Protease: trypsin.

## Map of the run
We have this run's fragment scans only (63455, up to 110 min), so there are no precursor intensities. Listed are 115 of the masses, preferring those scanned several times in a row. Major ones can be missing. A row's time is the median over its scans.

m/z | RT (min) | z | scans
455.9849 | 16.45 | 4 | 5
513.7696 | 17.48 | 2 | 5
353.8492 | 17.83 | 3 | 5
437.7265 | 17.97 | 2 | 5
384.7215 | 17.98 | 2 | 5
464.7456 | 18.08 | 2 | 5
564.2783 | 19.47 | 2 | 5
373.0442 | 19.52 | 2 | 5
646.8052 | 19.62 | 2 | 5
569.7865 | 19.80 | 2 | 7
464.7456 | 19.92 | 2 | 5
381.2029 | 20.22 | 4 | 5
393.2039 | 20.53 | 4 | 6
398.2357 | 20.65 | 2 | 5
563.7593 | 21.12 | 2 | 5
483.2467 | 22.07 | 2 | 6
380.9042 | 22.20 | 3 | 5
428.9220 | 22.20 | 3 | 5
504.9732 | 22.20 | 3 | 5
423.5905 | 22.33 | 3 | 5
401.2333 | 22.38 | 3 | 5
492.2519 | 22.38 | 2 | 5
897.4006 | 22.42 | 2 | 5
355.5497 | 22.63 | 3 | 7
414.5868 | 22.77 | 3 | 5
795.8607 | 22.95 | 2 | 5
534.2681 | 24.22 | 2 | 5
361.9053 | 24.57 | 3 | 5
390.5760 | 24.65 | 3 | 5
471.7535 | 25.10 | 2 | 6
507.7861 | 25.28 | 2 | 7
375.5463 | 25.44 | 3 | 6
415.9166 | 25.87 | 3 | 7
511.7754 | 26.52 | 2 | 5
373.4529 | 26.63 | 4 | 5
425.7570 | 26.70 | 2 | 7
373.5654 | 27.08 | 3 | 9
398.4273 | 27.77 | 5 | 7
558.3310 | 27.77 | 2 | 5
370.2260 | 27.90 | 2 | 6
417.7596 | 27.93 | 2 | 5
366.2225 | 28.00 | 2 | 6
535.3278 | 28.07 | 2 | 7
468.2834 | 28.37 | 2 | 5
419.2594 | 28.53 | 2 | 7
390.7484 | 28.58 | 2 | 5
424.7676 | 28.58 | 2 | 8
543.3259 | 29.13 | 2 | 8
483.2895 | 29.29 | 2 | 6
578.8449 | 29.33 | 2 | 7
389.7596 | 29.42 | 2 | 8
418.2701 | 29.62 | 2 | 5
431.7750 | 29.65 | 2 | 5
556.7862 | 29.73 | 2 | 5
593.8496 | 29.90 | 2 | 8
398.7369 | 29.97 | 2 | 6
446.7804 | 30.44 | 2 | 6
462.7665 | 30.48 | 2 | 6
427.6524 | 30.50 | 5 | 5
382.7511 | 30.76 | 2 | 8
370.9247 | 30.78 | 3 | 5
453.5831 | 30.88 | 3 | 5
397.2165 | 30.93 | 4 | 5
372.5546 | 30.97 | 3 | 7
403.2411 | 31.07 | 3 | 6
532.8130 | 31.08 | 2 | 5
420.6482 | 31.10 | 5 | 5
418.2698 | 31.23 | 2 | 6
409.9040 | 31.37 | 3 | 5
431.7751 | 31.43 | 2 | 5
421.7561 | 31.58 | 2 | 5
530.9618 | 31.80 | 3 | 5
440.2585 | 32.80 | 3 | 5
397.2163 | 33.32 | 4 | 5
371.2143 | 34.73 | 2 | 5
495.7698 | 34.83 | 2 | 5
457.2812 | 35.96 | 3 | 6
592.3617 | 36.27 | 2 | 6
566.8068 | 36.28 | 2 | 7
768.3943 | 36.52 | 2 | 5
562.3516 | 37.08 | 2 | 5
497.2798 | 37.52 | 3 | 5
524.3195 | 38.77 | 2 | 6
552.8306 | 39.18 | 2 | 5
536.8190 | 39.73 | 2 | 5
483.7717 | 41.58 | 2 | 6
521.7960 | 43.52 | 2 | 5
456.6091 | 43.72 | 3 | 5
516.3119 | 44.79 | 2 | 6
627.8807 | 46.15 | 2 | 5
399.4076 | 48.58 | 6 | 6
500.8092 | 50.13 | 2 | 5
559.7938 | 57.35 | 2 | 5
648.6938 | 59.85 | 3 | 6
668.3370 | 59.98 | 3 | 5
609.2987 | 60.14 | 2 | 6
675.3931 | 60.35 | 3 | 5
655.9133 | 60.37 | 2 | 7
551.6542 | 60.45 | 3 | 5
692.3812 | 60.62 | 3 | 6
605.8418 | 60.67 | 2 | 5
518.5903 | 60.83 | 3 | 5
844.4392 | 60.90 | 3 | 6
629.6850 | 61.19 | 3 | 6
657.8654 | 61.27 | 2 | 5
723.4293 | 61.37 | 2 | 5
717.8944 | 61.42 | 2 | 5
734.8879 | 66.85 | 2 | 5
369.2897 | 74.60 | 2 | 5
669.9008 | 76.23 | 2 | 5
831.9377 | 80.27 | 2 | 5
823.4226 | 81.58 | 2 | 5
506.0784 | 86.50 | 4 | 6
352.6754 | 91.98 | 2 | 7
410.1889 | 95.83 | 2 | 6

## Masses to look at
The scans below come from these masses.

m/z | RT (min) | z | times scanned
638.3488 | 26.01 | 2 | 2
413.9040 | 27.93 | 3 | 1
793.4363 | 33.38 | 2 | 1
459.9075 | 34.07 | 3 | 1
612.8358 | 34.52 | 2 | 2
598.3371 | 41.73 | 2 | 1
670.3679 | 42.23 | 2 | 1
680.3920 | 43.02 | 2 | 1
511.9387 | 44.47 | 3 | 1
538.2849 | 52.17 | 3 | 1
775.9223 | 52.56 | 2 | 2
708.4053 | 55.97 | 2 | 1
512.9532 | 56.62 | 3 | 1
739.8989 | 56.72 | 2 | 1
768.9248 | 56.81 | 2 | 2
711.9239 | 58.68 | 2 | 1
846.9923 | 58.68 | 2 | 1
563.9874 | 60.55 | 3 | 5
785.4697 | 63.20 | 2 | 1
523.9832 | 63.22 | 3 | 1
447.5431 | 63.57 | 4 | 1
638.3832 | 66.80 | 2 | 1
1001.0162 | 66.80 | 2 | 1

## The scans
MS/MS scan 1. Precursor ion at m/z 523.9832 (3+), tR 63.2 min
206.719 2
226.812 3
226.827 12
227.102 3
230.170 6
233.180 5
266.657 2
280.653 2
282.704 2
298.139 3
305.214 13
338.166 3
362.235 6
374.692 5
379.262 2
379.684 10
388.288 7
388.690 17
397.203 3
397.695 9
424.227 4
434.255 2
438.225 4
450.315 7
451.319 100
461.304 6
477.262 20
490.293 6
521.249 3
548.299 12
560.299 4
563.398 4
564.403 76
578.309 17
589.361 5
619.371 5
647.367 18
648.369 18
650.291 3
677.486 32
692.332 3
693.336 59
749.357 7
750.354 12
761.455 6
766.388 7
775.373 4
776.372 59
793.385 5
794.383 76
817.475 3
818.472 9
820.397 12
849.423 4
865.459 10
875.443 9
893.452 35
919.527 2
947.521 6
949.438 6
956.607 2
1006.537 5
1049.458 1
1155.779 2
Best candidate: (tmtpro)-GDTDTVLLK(tmtpro) (99%)
Explained peaks:
mz,ion
451.32,y1 +K(tmtpro)
564.40,y2 +L
282.70,y2^2
677.49,y3 +L
362.24,b1 +(tmtpro)-G
477.26,b2 +D
578.31,b3 +T
693.34,b4 +D
794.38,b5 +T
893.45,b6 +V
1006.54,b7 +L
560.30,b3-H2O
776.37,b5-H2O
875.44,b6-H2O
766.39,a5
865.46,a6
305.21,cleaved tag

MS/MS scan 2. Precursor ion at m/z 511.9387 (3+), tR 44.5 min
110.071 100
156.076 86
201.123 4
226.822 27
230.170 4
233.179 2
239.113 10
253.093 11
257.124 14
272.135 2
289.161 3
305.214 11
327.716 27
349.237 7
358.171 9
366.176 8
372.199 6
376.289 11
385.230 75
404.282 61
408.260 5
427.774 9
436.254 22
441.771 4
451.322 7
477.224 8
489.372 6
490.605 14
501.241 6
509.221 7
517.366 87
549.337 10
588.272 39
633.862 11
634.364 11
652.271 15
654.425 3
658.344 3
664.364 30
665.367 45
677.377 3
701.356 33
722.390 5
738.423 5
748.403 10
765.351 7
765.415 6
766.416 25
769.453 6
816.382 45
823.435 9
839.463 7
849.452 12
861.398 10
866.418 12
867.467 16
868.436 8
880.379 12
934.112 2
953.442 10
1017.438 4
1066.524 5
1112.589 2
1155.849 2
Best candidate: (tmtpro)-VIHDISEM(ox)NR (99%)
Explained peaks:
mz,ion
289.16,y2 +NR
652.27,y5 +SEM(ox)
765.35,y6 +I
880.38,y7 +D
1017.44,y8 +H
509.22,y8^2
404.28,b1 +(tmtpro)-V
517.37,b2 +I
654.43,b3 +H
327.72,b3^2
769.45,b4 +D
385.23,b4^2
441.77,b5^2 +I
272.14,y2-NH3
372.20,y3-CH4SO
501.24,y4-CH4SO
588.27,y5-CH4SO
701.36,y6-CH4SO
816.38,y7-CH4SO
953.44,y8-CH4SO
477.22,y8-CH4SO^2
1066.52,y9-CH4SO
376.29,a1
489.37,a2
490.61,parent-CH4SO^3
201.12,internal IS
253.09,internal HD
366.18,internal IHD
110.07,Imm-H
305.21,cleaved tag

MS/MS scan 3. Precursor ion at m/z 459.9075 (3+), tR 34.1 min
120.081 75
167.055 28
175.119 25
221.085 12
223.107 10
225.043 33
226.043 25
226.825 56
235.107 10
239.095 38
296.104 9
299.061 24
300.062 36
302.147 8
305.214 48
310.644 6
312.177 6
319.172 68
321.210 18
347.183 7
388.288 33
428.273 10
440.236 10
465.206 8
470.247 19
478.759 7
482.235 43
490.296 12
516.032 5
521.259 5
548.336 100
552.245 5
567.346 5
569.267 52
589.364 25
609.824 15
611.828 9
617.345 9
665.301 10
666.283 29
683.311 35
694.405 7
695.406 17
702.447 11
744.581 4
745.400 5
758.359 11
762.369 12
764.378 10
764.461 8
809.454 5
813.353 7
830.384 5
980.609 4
Best candidate: K(tmtpro)DFNSYGSR (90%) or (tmtpro)-KDFNSYGSR (5%)
Same sequence; the site is what is uncertain.
Explained peaks (best match):
mz,ion
175.12,y1 +R
319.17,y3 +GS
482.24,y4 +Y
569.27,y5 +S
683.31,y6 +N
830.38,y7 +F
548.34,b2 +K(tmtpro)D
695.41,b3 +F
809.45,b4 +N
302.15,y3-NH3
465.21,y4-NH3
552.25,y5-NH3
665.30,y6-H2O
666.28,y6-NH3
813.35,y7-NH3
120.08,Imm-F
305.21,cleaved tag

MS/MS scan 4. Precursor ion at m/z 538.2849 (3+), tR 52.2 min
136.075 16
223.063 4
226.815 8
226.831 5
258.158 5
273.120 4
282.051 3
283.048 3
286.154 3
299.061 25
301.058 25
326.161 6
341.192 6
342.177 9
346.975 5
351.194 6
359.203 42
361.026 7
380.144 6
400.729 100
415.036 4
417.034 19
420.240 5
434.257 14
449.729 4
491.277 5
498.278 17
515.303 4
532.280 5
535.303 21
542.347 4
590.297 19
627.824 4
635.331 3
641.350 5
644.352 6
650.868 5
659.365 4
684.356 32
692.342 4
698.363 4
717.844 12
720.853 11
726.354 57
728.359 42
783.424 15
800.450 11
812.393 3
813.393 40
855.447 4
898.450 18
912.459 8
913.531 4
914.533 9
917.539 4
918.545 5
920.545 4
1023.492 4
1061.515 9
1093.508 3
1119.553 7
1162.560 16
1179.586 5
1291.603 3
Best candidate: (tmtpro)-ETYDVWRPSR (99%)
Explained peaks:
mz,ion
359.20,y3 +PSR
515.30,y4 +R
258.16,y4^2
351.19,y5^2 +W
800.45,y6 +V
400.73,y6^2
1179.59,y9 +TYD
590.30,y9^2
434.26,b1 +(tmtpro)-E
535.30,b2 +T
698.36,b3 +Y
813.39,b4 +D
912.46,b5 +V
627.82,b7^2 +WR
341.19,y3-H2O
342.18,y3-NH3
498.28,y4-NH3
684.36,y5-NH3
783.42,y6-NH3
898.45,y7-NH3
449.73,y7-NH3^2
1061.52,y8-NH3
1162.56,y9-NH3
532.28,parent-H2O^3
286.15,internal VW
380.14,internal TYD
136.08,Imm-Y

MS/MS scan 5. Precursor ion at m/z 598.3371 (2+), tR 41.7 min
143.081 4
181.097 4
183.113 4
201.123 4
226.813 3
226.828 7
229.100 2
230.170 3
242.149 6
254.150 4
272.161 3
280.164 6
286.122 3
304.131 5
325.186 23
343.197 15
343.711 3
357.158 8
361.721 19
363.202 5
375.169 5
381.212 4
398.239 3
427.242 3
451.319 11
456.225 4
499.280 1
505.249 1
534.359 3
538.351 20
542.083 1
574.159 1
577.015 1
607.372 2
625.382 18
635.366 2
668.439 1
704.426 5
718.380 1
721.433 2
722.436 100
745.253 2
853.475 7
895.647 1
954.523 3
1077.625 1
Best candidate: AAVTMPSSK(tmtpro) (99%)
Explained peaks:
mz,ion
451.32,y1 +K(tmtpro)
538.35,y2 +S
625.38,y3 +S
722.44,y4 +P
361.72,y4^2
853.48,y5 +M
427.24,y5^2
954.52,y6 +T
143.08,b2 +AA
242.15,b3 +V
343.20,b4 +T
607.37,y3-H2O
704.43,y4-H2O
325.19,b4-H2O
456.23,b5-H2O
183.11,internal VT-H2O
201.12,internal VT
229.10,internal MP
254.15,internal AVT-H2O
272.16,internal AVT

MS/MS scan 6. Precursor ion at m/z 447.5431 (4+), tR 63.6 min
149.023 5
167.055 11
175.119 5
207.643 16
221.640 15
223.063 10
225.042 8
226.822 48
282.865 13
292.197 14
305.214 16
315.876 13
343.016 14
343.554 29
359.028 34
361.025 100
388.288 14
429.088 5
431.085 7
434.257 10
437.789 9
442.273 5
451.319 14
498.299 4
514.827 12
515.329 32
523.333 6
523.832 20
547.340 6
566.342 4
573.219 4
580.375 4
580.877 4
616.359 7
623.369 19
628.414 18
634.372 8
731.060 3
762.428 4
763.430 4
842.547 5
Best candidate: (tmtpro)-HK(tmtpro)ATLLGLGLR (99%)
Explained peaks:
mz,ion
175.12,y1 +R
515.33,y5
628.41,y6 +L
842.55,y8 +TL
442.27,b1 +(tmtpro)-H
221.64,b1^2
437.79,b2^2 +K(tmtpro)
292.20,b2^3
315.88,b3^3 +A
523.83,b4^2 +T
580.38,b5^2 +L
498.30,y5-NH3
514.83,b4-H2O^2
305.21,cleaved tag
580.88,b5^2 iso1

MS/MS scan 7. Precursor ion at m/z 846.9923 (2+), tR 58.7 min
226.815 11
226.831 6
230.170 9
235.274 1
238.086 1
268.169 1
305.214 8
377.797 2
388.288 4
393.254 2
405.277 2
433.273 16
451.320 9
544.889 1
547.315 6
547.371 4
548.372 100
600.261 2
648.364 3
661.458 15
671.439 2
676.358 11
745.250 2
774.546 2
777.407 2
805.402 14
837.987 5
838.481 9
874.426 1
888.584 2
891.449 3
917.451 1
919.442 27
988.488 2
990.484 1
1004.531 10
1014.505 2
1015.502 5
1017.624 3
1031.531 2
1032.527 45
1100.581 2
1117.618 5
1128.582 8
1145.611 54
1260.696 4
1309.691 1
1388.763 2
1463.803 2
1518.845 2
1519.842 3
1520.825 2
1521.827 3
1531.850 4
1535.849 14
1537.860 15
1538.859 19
Best candidate: (tmtpro)-QNEENLLPK(tmtpro) (99%)
Explained peaks:
mz,ion
451.32,y1 +K(tmtpro)
548.37,y2 +P
661.46,y3 +L
774.55,y4 +L
888.58,y5 +N
1017.62,y6 +E
433.27,b1 +(tmtpro)-Q
547.32,b2 +N
676.36,b3 +E
805.40,b4 +E
919.44,b5 +N
1032.53,b6 +L
1145.61,b7 +L
1015.50,b6-NH3
1128.58,b7-NH3
405.28,a1
648.36,a3
777.41,a4
891.45,a5
1004.53,a6
1117.62,a7
837.99,parent-H2O^2
838.48,parent-NH3^2
305.21,cleaved tag

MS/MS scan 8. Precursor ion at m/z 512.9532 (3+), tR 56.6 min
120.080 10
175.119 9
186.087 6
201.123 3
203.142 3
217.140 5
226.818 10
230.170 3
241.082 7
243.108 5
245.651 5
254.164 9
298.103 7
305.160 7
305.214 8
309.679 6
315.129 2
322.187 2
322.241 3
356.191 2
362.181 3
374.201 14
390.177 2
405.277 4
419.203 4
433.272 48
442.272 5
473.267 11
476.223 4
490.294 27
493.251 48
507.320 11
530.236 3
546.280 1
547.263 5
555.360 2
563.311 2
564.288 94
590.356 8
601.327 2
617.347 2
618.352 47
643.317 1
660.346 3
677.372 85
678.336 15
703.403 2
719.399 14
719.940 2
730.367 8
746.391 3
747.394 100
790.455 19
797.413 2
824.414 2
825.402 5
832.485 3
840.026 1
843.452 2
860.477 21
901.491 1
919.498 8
Best candidate: (tmtpro)-QGQEIIAGNFR (99%)
Explained peaks:
mz,ion
175.12,y1 +R
322.19,y2 +F
493.25,y4 +GN
564.29,y5 +A
677.37,y6 +I
790.46,y7 +I
919.50,y8 +E
433.27,b1 +(tmtpro)-Q
490.29,b2 +G
618.35,b3 +Q
747.39,b4 +E
860.48,b5 +I
305.16,y2-NH3
419.20,y3-NH3
476.22,y4-NH3
547.26,y5-NH3
660.35,y6-NH3
901.49,y8-H2O
473.27,b2-NH3
601.33,b3-NH3
730.37,b4-NH3
843.45,b5-NH3
405.28,a1
590.36,a3
719.40,a4
832.49,a5
186.09,internal GQ
243.11,internal AGN
315.13,internal GQE
356.19,internal IAGN
390.18,internal AGNF
120.08,Imm-F
305.21,cleaved tag

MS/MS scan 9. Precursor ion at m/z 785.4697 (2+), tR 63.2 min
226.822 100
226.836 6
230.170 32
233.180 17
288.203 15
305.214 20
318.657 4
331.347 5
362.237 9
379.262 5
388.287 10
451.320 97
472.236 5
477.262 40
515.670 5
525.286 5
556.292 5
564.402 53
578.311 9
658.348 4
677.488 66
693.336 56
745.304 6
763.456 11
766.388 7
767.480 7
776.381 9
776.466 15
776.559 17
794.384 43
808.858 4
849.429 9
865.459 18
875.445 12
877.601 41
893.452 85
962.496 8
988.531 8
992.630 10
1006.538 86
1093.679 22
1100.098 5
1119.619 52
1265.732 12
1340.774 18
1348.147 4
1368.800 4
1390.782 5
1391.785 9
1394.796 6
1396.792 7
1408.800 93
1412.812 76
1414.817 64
The same neutral mass as scan 1, in a different charge state and at about the same time. Shared peaks include that scan's b3, b4, b5, b6, b7, y1, y2 and y3.
Best candidate: (tmtpro)-GDTDTVLLK(tmtpro) (99%)
Explained peaks:
mz,ion
451.32,y1 +K(tmtpro)
564.40,y2 +L
677.49,y3 +L
776.56,y4 +V
877.60,y5 +T
992.63,y6 +D
1093.68,y7 +T
362.24,b1 +(tmtpro)-G
477.26,b2 +D
578.31,b3 +T
693.34,b4 +D
794.38,b5 +T
893.45,b6 +V
1006.54,b7 +L
1119.62,b8 +L
776.38,b5-H2O
875.45,b6-H2O
988.53,b7-H2O
766.39,a5
865.46,a6
776.47,parent-H2O^2
305.21,cleaved tag

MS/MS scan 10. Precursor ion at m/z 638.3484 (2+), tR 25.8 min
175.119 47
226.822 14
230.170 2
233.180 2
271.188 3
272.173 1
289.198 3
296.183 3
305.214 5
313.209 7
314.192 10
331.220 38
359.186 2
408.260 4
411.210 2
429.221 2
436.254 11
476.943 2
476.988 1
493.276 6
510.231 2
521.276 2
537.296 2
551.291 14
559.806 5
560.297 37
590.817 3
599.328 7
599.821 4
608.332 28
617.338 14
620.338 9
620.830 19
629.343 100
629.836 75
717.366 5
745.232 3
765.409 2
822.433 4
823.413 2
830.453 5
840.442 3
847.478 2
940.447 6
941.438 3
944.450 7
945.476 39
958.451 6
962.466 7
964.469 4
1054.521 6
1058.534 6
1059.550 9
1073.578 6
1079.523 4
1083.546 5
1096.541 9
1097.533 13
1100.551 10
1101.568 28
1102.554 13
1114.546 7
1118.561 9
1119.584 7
Best candidate: (tmtpro)-MGHSIDRR (95%)
Explained peaks:
mz,ion
175.12,y1 +R
331.22,y2 +R
840.44,y7
436.25,b1 +(tmtpro)-M
493.28,b2 +G
717.37,b4 +HS
359.19,b4^2
830.45,b5 +I
945.48,b6 +D
1101.57,b7 +R
551.29,b7^2
313.21,y2-H2O
314.19,y2-NH3
429.22,y3-NH3
765.41,y6-H2O
822.43,y7-H2O
823.41,y7-NH3
408.26,a1
1073.58,a7
629.34,parent-H2O^2
629.84,parent-NH3^2
305.21,cleaved tag

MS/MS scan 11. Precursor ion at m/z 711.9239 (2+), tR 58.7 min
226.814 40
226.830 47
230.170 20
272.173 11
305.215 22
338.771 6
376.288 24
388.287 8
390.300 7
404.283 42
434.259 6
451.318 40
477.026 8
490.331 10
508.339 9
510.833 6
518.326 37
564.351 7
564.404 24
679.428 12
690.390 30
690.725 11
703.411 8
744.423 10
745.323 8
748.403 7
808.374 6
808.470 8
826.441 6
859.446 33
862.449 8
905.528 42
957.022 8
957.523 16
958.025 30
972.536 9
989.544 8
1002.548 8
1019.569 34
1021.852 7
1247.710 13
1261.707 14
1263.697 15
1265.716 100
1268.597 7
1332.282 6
Best candidate: (tmtpro)-VNPEDLK(tmtpro) (99%)
Explained peaks:
mz,ion
451.32,y1 +K(tmtpro)
564.40,y2 +L
679.43,y3 +D
808.47,y4 +E
905.53,y5 +P
1019.57,y6 +N
404.28,b1 +(tmtpro)-V
518.33,b2 +N
744.42,b4 +PE
859.45,b5 +D
972.54,b6 +L
1002.55,y6-NH3
376.29,a1
490.33,a2
703.41,parent-NH3^2
305.22,cleaved tag

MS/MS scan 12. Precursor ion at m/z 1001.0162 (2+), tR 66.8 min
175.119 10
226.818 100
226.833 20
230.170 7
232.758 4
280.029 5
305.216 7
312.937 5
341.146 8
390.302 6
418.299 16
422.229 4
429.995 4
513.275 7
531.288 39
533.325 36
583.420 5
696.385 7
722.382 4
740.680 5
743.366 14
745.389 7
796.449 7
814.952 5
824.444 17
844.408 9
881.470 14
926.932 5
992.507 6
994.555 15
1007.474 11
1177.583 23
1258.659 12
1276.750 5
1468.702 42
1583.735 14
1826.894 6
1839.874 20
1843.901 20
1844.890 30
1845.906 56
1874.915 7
Best candidate: (tmtpro)-LDYQGIYTPDQVER (99%)
Explained peaks:
mz,ion
175.12,y1 +R
531.29,y4 +QVE
743.37,y6 +PD
844.41,y7 +T
1007.47,y8 +Y
1177.58,y10 +GI
1468.70,y12 +YQ
1583.74,y13 +D
418.30,b1 +(tmtpro)-L
533.33,b2 +D
696.39,b3 +Y
824.44,b4 +Q
881.47,b5 +G
994.56,b6 +I
1258.66,b8 +YT
1826.89,b13
513.28,y4-H2O
390.30,a1
796.45,a4
992.51,parent-NH3^2
341.15,internal PDQ
305.22,cleaved tag

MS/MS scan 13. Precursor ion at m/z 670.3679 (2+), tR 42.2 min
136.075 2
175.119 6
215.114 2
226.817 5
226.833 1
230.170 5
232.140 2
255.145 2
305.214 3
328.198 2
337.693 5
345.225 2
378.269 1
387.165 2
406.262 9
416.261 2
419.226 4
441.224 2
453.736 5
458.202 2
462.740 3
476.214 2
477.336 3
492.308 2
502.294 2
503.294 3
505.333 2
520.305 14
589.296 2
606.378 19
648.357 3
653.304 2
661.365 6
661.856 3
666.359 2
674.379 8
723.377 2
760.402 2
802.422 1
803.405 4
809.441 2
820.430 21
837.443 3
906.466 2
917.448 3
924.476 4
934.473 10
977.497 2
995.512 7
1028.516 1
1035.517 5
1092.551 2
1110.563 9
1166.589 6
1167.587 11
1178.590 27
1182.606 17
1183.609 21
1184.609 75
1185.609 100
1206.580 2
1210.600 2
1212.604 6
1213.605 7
Best candidate: (tmtpro)-TNPGYSAIGR (99%)
Explained peaks:
mz,ion
175.12,y1 +R
232.14,y2 +G
345.23,y3 +I
416.26,y4 +A
503.29,y5 +S
666.36,y6 +Y
723.38,y7 +G
820.43,y8 +P
934.47,y9 +N
406.26,b1 +(tmtpro)-T
520.31,b2 +N
674.38,b4 +PG
837.44,b5 +Y
924.48,b6 +S
995.51,b7 +A
215.11,y2-NH3
328.20,y3-NH3
802.42,y8-H2O
803.41,y8-NH3
917.45,y9-NH3
502.29,b2-H2O
906.47,b6-H2O
977.50,b7-H2O
378.27,a1
492.31,a2
661.37,parent-H2O^2
661.86,parent-NH3^2
476.21,internal PGYSA
589.30,internal PGYSAI
136.08,Imm-Y
305.21,cleaved tag

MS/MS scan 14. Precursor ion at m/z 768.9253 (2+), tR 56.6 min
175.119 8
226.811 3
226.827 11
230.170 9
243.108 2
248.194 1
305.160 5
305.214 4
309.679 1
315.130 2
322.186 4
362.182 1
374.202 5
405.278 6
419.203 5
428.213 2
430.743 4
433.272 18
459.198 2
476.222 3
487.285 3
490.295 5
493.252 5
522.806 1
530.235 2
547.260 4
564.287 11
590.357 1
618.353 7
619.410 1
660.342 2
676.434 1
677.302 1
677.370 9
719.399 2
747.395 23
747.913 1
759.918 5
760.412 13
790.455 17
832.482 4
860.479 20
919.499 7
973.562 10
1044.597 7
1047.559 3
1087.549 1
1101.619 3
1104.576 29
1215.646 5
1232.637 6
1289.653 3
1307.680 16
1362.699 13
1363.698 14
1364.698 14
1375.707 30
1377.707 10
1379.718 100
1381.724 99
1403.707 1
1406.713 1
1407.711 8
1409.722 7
Same neutral mass as scan 8, in a different charge state and at about the same time. Recurring here: scan 8's b5, y1, y2, y4, y5, y6, y7 and y8.
Best candidate: (tmtpro)-QGQEIIAGNFR (99%)
Explained peaks:
mz,ion
175.12,y1 +R
322.19,y2 +F
493.25,y4 +GN
564.29,y5 +A
677.37,y6 +I
790.46,y7 +I
919.50,y8 +E
1047.56,y9 +Q
1104.58,y10 +G
433.27,b1 +(tmtpro)-Q
490.30,b2 +G
618.35,b3 +Q
747.40,b4 +E
860.48,b5 +I
973.56,b6 +I
1044.60,b7 +A
1101.62,b8 +G
305.16,y2-NH3
419.20,y3-NH3
476.22,y4-NH3
547.26,y5-NH3
660.34,y6-NH3
1087.55,y10-NH3
405.28,a1
590.36,a3
719.40,a4
832.48,a5
759.92,parent-H2O^2
760.41,parent-NH3^2
243.11,internal AGN
315.13,internal GQE
428.21,internal GQEI
305.21,cleaved tag

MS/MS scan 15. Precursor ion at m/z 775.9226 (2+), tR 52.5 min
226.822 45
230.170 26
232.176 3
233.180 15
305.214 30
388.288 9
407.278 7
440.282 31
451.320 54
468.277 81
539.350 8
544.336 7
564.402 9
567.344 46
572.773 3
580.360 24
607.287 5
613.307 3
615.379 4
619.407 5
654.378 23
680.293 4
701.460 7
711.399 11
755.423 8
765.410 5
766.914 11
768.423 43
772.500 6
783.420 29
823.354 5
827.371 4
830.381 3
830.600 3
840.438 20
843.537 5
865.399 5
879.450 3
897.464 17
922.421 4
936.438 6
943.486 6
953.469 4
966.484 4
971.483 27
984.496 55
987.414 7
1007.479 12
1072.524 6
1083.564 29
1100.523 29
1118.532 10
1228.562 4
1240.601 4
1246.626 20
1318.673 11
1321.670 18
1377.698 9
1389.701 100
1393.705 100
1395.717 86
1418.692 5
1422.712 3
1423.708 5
Best candidate: (tmtpro)-YVSEGMEK(tmtpro) (99%)
Explained peaks:
mz,ion
451.32,y1 +K(tmtpro)
580.36,y2 +E
711.40,y3 +M
768.42,y4 +G
897.46,y5 +E
984.50,y6 +S
1083.56,y7 +V
468.28,b1 +(tmtpro)-Y
567.34,b2 +V
654.38,b3 +S
783.42,b4 +E
840.44,b5 +G
971.48,b6 +M
1100.52,b7 +E
879.45,y5-H2O
966.48,y6-H2O
765.41,b4-H2O
953.47,b6-H2O
440.28,a1
539.35,a2
755.42,a4
943.49,a6
1072.52,a7
766.91,parent-H2O^2
305.21,cleaved tag

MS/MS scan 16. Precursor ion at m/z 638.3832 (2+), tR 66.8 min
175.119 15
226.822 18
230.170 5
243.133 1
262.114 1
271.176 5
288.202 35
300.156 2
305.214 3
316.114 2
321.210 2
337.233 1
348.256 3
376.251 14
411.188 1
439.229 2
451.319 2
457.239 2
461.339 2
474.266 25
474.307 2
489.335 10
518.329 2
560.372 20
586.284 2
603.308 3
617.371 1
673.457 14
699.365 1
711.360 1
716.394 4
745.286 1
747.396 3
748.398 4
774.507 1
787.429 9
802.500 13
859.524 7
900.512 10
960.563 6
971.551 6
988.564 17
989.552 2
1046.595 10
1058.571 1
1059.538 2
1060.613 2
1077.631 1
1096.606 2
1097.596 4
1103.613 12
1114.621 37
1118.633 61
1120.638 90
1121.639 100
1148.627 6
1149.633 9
Best candidate: (tmtpro)-ALALEGELR (99%)
Explained peaks:
mz,ion
175.12,y1 +R
288.20,y2 +L
474.27,y4 +GE
603.31,y5 +E
716.39,y6 +L
787.43,y7 +A
900.51,y8 +L
376.25,b1 +(tmtpro)-A
489.34,b2 +L
560.37,b3 +A
673.46,b4 +L
802.50,b5 +E
859.52,b6 +G
988.56,b7 +E
271.18,y2-NH3
457.24,y4-NH3
586.28,y5-NH3
699.37,y6-NH3
348.26,a1
461.34,a2
774.51,a5
960.56,a7
300.16,internal LEG
316.11,internal EGE
305.21,cleaved tag

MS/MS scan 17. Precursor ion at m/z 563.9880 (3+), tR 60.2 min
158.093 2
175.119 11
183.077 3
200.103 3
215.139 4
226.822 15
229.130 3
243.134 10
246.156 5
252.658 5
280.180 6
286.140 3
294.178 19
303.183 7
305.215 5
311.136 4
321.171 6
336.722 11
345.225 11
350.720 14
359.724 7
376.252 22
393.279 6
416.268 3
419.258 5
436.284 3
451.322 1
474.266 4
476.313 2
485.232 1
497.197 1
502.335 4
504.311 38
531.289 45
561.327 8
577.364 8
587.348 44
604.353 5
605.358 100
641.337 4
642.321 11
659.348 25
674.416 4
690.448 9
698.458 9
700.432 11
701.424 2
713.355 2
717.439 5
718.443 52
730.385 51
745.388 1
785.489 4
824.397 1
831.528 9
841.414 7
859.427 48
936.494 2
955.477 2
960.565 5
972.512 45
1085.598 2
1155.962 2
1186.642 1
Best candidate: (tmtpro)-AQTILEAQGEVAR (99%)
Explained peaks:
mz,ion
175.12,y1 +R
246.16,y2 +A
345.23,y3 +V
474.27,y4 +E
531.29,y5 +G
659.35,y6 +Q
730.39,y7 +A
859.43,y8 +E
972.51,y9 +L
1085.60,y10 +I
1186.64,y11 +T
376.25,b1 +(tmtpro)-A
504.31,b2 +Q
605.36,b3 +T
718.44,b4 +I
831.53,b5 +L
960.57,b6 +E
158.09,y1-NH3
229.13,y2-NH3
641.34,y6-H2O
642.32,y6-NH3
321.17,y6-H2O^2
713.36,y7-NH3
841.41,y8-H2O
955.48,y9-NH3
587.35,b3-H2O
700.43,b4-H2O
476.31,a2
577.36,a3
690.45,a4
200.10,internal AQ
215.14,internal TI
243.13,internal LE
286.14,internal GEV
305.22,cleaved tag

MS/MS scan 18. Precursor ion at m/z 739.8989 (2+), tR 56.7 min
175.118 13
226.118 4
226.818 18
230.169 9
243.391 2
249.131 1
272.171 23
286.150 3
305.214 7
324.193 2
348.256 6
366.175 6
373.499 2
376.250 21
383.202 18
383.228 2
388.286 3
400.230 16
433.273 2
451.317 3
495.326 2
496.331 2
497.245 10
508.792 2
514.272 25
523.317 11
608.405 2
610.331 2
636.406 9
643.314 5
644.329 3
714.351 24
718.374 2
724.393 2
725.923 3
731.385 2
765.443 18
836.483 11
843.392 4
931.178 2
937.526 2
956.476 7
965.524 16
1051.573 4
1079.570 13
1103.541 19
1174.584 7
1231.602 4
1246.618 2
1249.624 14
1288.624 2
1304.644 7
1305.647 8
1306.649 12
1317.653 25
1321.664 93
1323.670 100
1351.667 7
Best candidate: (tmtpro)-AFLEAENPQR (99%)
Explained peaks:
mz,ion
175.12,y1 +R
400.23,y3 +PQ
514.27,y4 +N
643.31,y5 +E
714.35,y6 +A
843.39,y7 +E
956.48,y8 +L
1103.54,y9 +F
376.25,b1 +(tmtpro)-A
523.32,b2 +F
636.41,b3 +L
765.44,b4 +E
836.48,b5 +A
965.52,b6 +E
1079.57,b7 +N
286.15,y2-NH3
383.20,y3-NH3
497.25,y4-NH3
348.26,a1
495.33,a2
608.41,a3
937.53,a6
1051.57,a7
731.39,parent-NH3^2
305.21,cleaved tag

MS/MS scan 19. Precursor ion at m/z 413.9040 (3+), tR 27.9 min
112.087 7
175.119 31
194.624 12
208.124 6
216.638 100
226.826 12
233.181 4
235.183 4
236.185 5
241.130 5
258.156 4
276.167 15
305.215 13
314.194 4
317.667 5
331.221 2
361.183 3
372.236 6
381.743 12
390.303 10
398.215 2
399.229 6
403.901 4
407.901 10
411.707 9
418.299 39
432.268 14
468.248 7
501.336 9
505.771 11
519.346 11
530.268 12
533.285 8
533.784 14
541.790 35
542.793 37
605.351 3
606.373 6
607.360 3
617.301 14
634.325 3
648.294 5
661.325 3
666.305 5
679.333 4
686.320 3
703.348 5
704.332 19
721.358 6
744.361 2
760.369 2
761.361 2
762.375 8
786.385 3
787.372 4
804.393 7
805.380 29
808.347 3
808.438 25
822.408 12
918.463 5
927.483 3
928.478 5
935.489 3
Best candidate: (tmtpro)-LTSSDTRR (99%)
Explained peaks:
mz,ion
175.12,y1 +R
331.22,y2 +R
432.27,y3 +T
216.64,y3^2
634.33,y5 +SD
317.67,y5^2
721.36,y6 +S
361.18,y6^2
822.41,y7 +T
411.71,y7^2
418.30,b1 +(tmtpro)-L
519.35,b2 +T
606.37,b3 +S
808.44,b5 +SD
314.19,y2-NH3
208.12,y3-NH3^2
530.27,y4-NH3
617.30,y5-NH3
703.35,y6-H2O
704.33,y6-NH3
804.39,y7-H2O
805.38,y7-NH3
501.34,b2-H2O
390.30,a1
407.90,parent-H2O^3
258.16,internal TR
112.09,Imm-R-NH3
305.22,cleaved tag

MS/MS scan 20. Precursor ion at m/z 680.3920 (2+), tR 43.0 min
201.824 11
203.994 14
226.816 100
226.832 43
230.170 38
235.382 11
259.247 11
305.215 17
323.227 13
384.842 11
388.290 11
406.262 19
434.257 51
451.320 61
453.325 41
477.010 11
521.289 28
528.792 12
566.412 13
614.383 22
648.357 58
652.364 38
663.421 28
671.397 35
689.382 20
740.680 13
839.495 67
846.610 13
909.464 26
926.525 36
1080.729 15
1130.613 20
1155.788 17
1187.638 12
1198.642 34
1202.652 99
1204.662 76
Best candidate: (tmtpro)-ESPAGYK(tmtpro) (75%)
Explained peaks:
mz,ion
451.32,y1 +K(tmtpro)
614.38,y2 +Y
839.50,y5 +PAG
926.53,y6 +S
434.26,b1 +(tmtpro)-E
521.29,b2 +S
689.38,b4 +PA
909.46,b6 +GY
406.26,a1
305.22,cleaved tag

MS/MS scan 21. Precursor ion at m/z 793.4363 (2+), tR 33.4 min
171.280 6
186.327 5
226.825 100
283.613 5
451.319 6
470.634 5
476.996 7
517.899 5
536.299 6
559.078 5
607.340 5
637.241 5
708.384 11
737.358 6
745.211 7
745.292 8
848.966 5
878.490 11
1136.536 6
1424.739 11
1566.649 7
Best candidate: (tmtpro)-GSSATPGGSEK(tmtpro) (90%)
Explained peaks:
mz,ion
451.32,y1 +K(tmtpro)
878.49,y6
536.30,b3 +(tmtpro)-GSS
607.34,b4 +A
708.38,b5 +T

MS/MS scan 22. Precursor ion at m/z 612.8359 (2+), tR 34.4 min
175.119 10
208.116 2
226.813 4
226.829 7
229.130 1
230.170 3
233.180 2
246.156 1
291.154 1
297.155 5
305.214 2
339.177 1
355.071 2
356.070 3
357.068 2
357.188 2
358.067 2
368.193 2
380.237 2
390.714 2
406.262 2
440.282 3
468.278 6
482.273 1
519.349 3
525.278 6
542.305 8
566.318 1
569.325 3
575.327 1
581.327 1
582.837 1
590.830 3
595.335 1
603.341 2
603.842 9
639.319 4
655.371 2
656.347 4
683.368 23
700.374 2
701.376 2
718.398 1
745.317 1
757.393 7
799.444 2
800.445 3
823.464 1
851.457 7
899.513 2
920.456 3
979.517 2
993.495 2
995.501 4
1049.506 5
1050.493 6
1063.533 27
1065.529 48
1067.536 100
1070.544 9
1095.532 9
Best candidate: (tmtpro)-YTNPAQAR (99%)
Explained peaks:
mz,ion
175.12,y1 +R
246.16,y2 +A
542.31,y5 +PAQ
656.35,y6 +N
757.39,y7 +T
468.28,b1 +(tmtpro)-Y
569.33,b2 +T
683.37,b3 +N
851.46,b5 +PA
979.52,b6 +Q
229.13,y2-NH3
357.19,y3-NH3
525.28,y5-NH3
639.32,y6-NH3
440.28,a1
655.37,a3
823.46,a5
297.16,internal PAQ
368.19,internal PAQA
305.21,cleaved tag

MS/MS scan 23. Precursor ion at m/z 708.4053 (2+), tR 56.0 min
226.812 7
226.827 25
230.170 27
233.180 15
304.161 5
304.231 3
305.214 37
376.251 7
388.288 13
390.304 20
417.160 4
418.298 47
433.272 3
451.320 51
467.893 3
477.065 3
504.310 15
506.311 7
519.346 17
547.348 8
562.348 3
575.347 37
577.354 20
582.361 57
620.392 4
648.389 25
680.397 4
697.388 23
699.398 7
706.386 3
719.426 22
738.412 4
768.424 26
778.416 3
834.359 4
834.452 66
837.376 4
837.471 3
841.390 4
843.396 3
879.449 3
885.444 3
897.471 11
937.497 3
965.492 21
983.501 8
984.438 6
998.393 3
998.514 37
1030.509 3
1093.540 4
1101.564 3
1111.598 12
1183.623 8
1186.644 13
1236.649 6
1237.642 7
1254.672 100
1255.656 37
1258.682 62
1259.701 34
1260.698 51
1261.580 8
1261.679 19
Best candidate: (tmtpro)-LTEADMK(tmtpro) (99%)
Explained peaks:
mz,ion
451.32,y1 +K(tmtpro)
582.36,y2 +M
697.39,y3 +D
768.42,y4 +A
897.47,y5 +E
998.51,y6 +T
418.30,b1 +(tmtpro)-L
519.35,b2 +T
648.39,b3 +E
719.43,b4 +A
834.45,b5 +D
965.49,b6 +M
879.45,y5-H2O
390.30,a1
620.39,a3
937.50,a6
699.40,parent-H2O^2
417.16,internal TEAD
305.21,cleaved tag

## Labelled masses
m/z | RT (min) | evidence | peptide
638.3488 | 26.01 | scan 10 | (tmtpro)-MGHSIDRR
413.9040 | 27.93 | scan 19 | (tmtpro)-LTSSDTRR
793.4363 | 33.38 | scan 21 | (tmtpro)-GSSATPGGSEK(tmtpro)
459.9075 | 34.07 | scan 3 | K(tmtpro)DFNSYGSR (site uncertain)
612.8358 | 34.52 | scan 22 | (tmtpro)-YTNPAQAR
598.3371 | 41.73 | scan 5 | AAVTMPSSK(tmtpro)
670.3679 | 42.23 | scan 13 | (tmtpro)-TNPGYSAIGR
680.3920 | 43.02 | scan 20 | (tmtpro)-ESPAGYK(tmtpro) (uncertain)
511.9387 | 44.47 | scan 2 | (tmtpro)-VIHDISEM(ox)NR
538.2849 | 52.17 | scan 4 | (tmtpro)-ETYDVWRPSR
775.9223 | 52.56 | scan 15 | (tmtpro)-YVSEGMEK(tmtpro)
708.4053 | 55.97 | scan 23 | (tmtpro)-LTEADMK(tmtpro)
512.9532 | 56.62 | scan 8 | (tmtpro)-QGQEIIAGNFR
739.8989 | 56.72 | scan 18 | (tmtpro)-AFLEAENPQR
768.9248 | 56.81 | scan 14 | (tmtpro)-QGQEIIAGNFR
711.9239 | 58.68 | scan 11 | (tmtpro)-VNPEDLK(tmtpro)
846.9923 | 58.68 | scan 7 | (tmtpro)-QNEENLLPK(tmtpro)
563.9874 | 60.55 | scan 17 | (tmtpro)-AQTILEAQGEVAR
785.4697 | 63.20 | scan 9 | (tmtpro)-GDTDTVLLK(tmtpro)
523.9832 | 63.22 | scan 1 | (tmtpro)-GDTDTVLLK(tmtpro)
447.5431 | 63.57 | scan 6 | (tmtpro)-HK(tmtpro)ATLLGLGLR
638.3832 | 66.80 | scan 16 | (tmtpro)-ALALEGELR
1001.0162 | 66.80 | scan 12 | (tmtpro)-LDYQGIYTPDQVER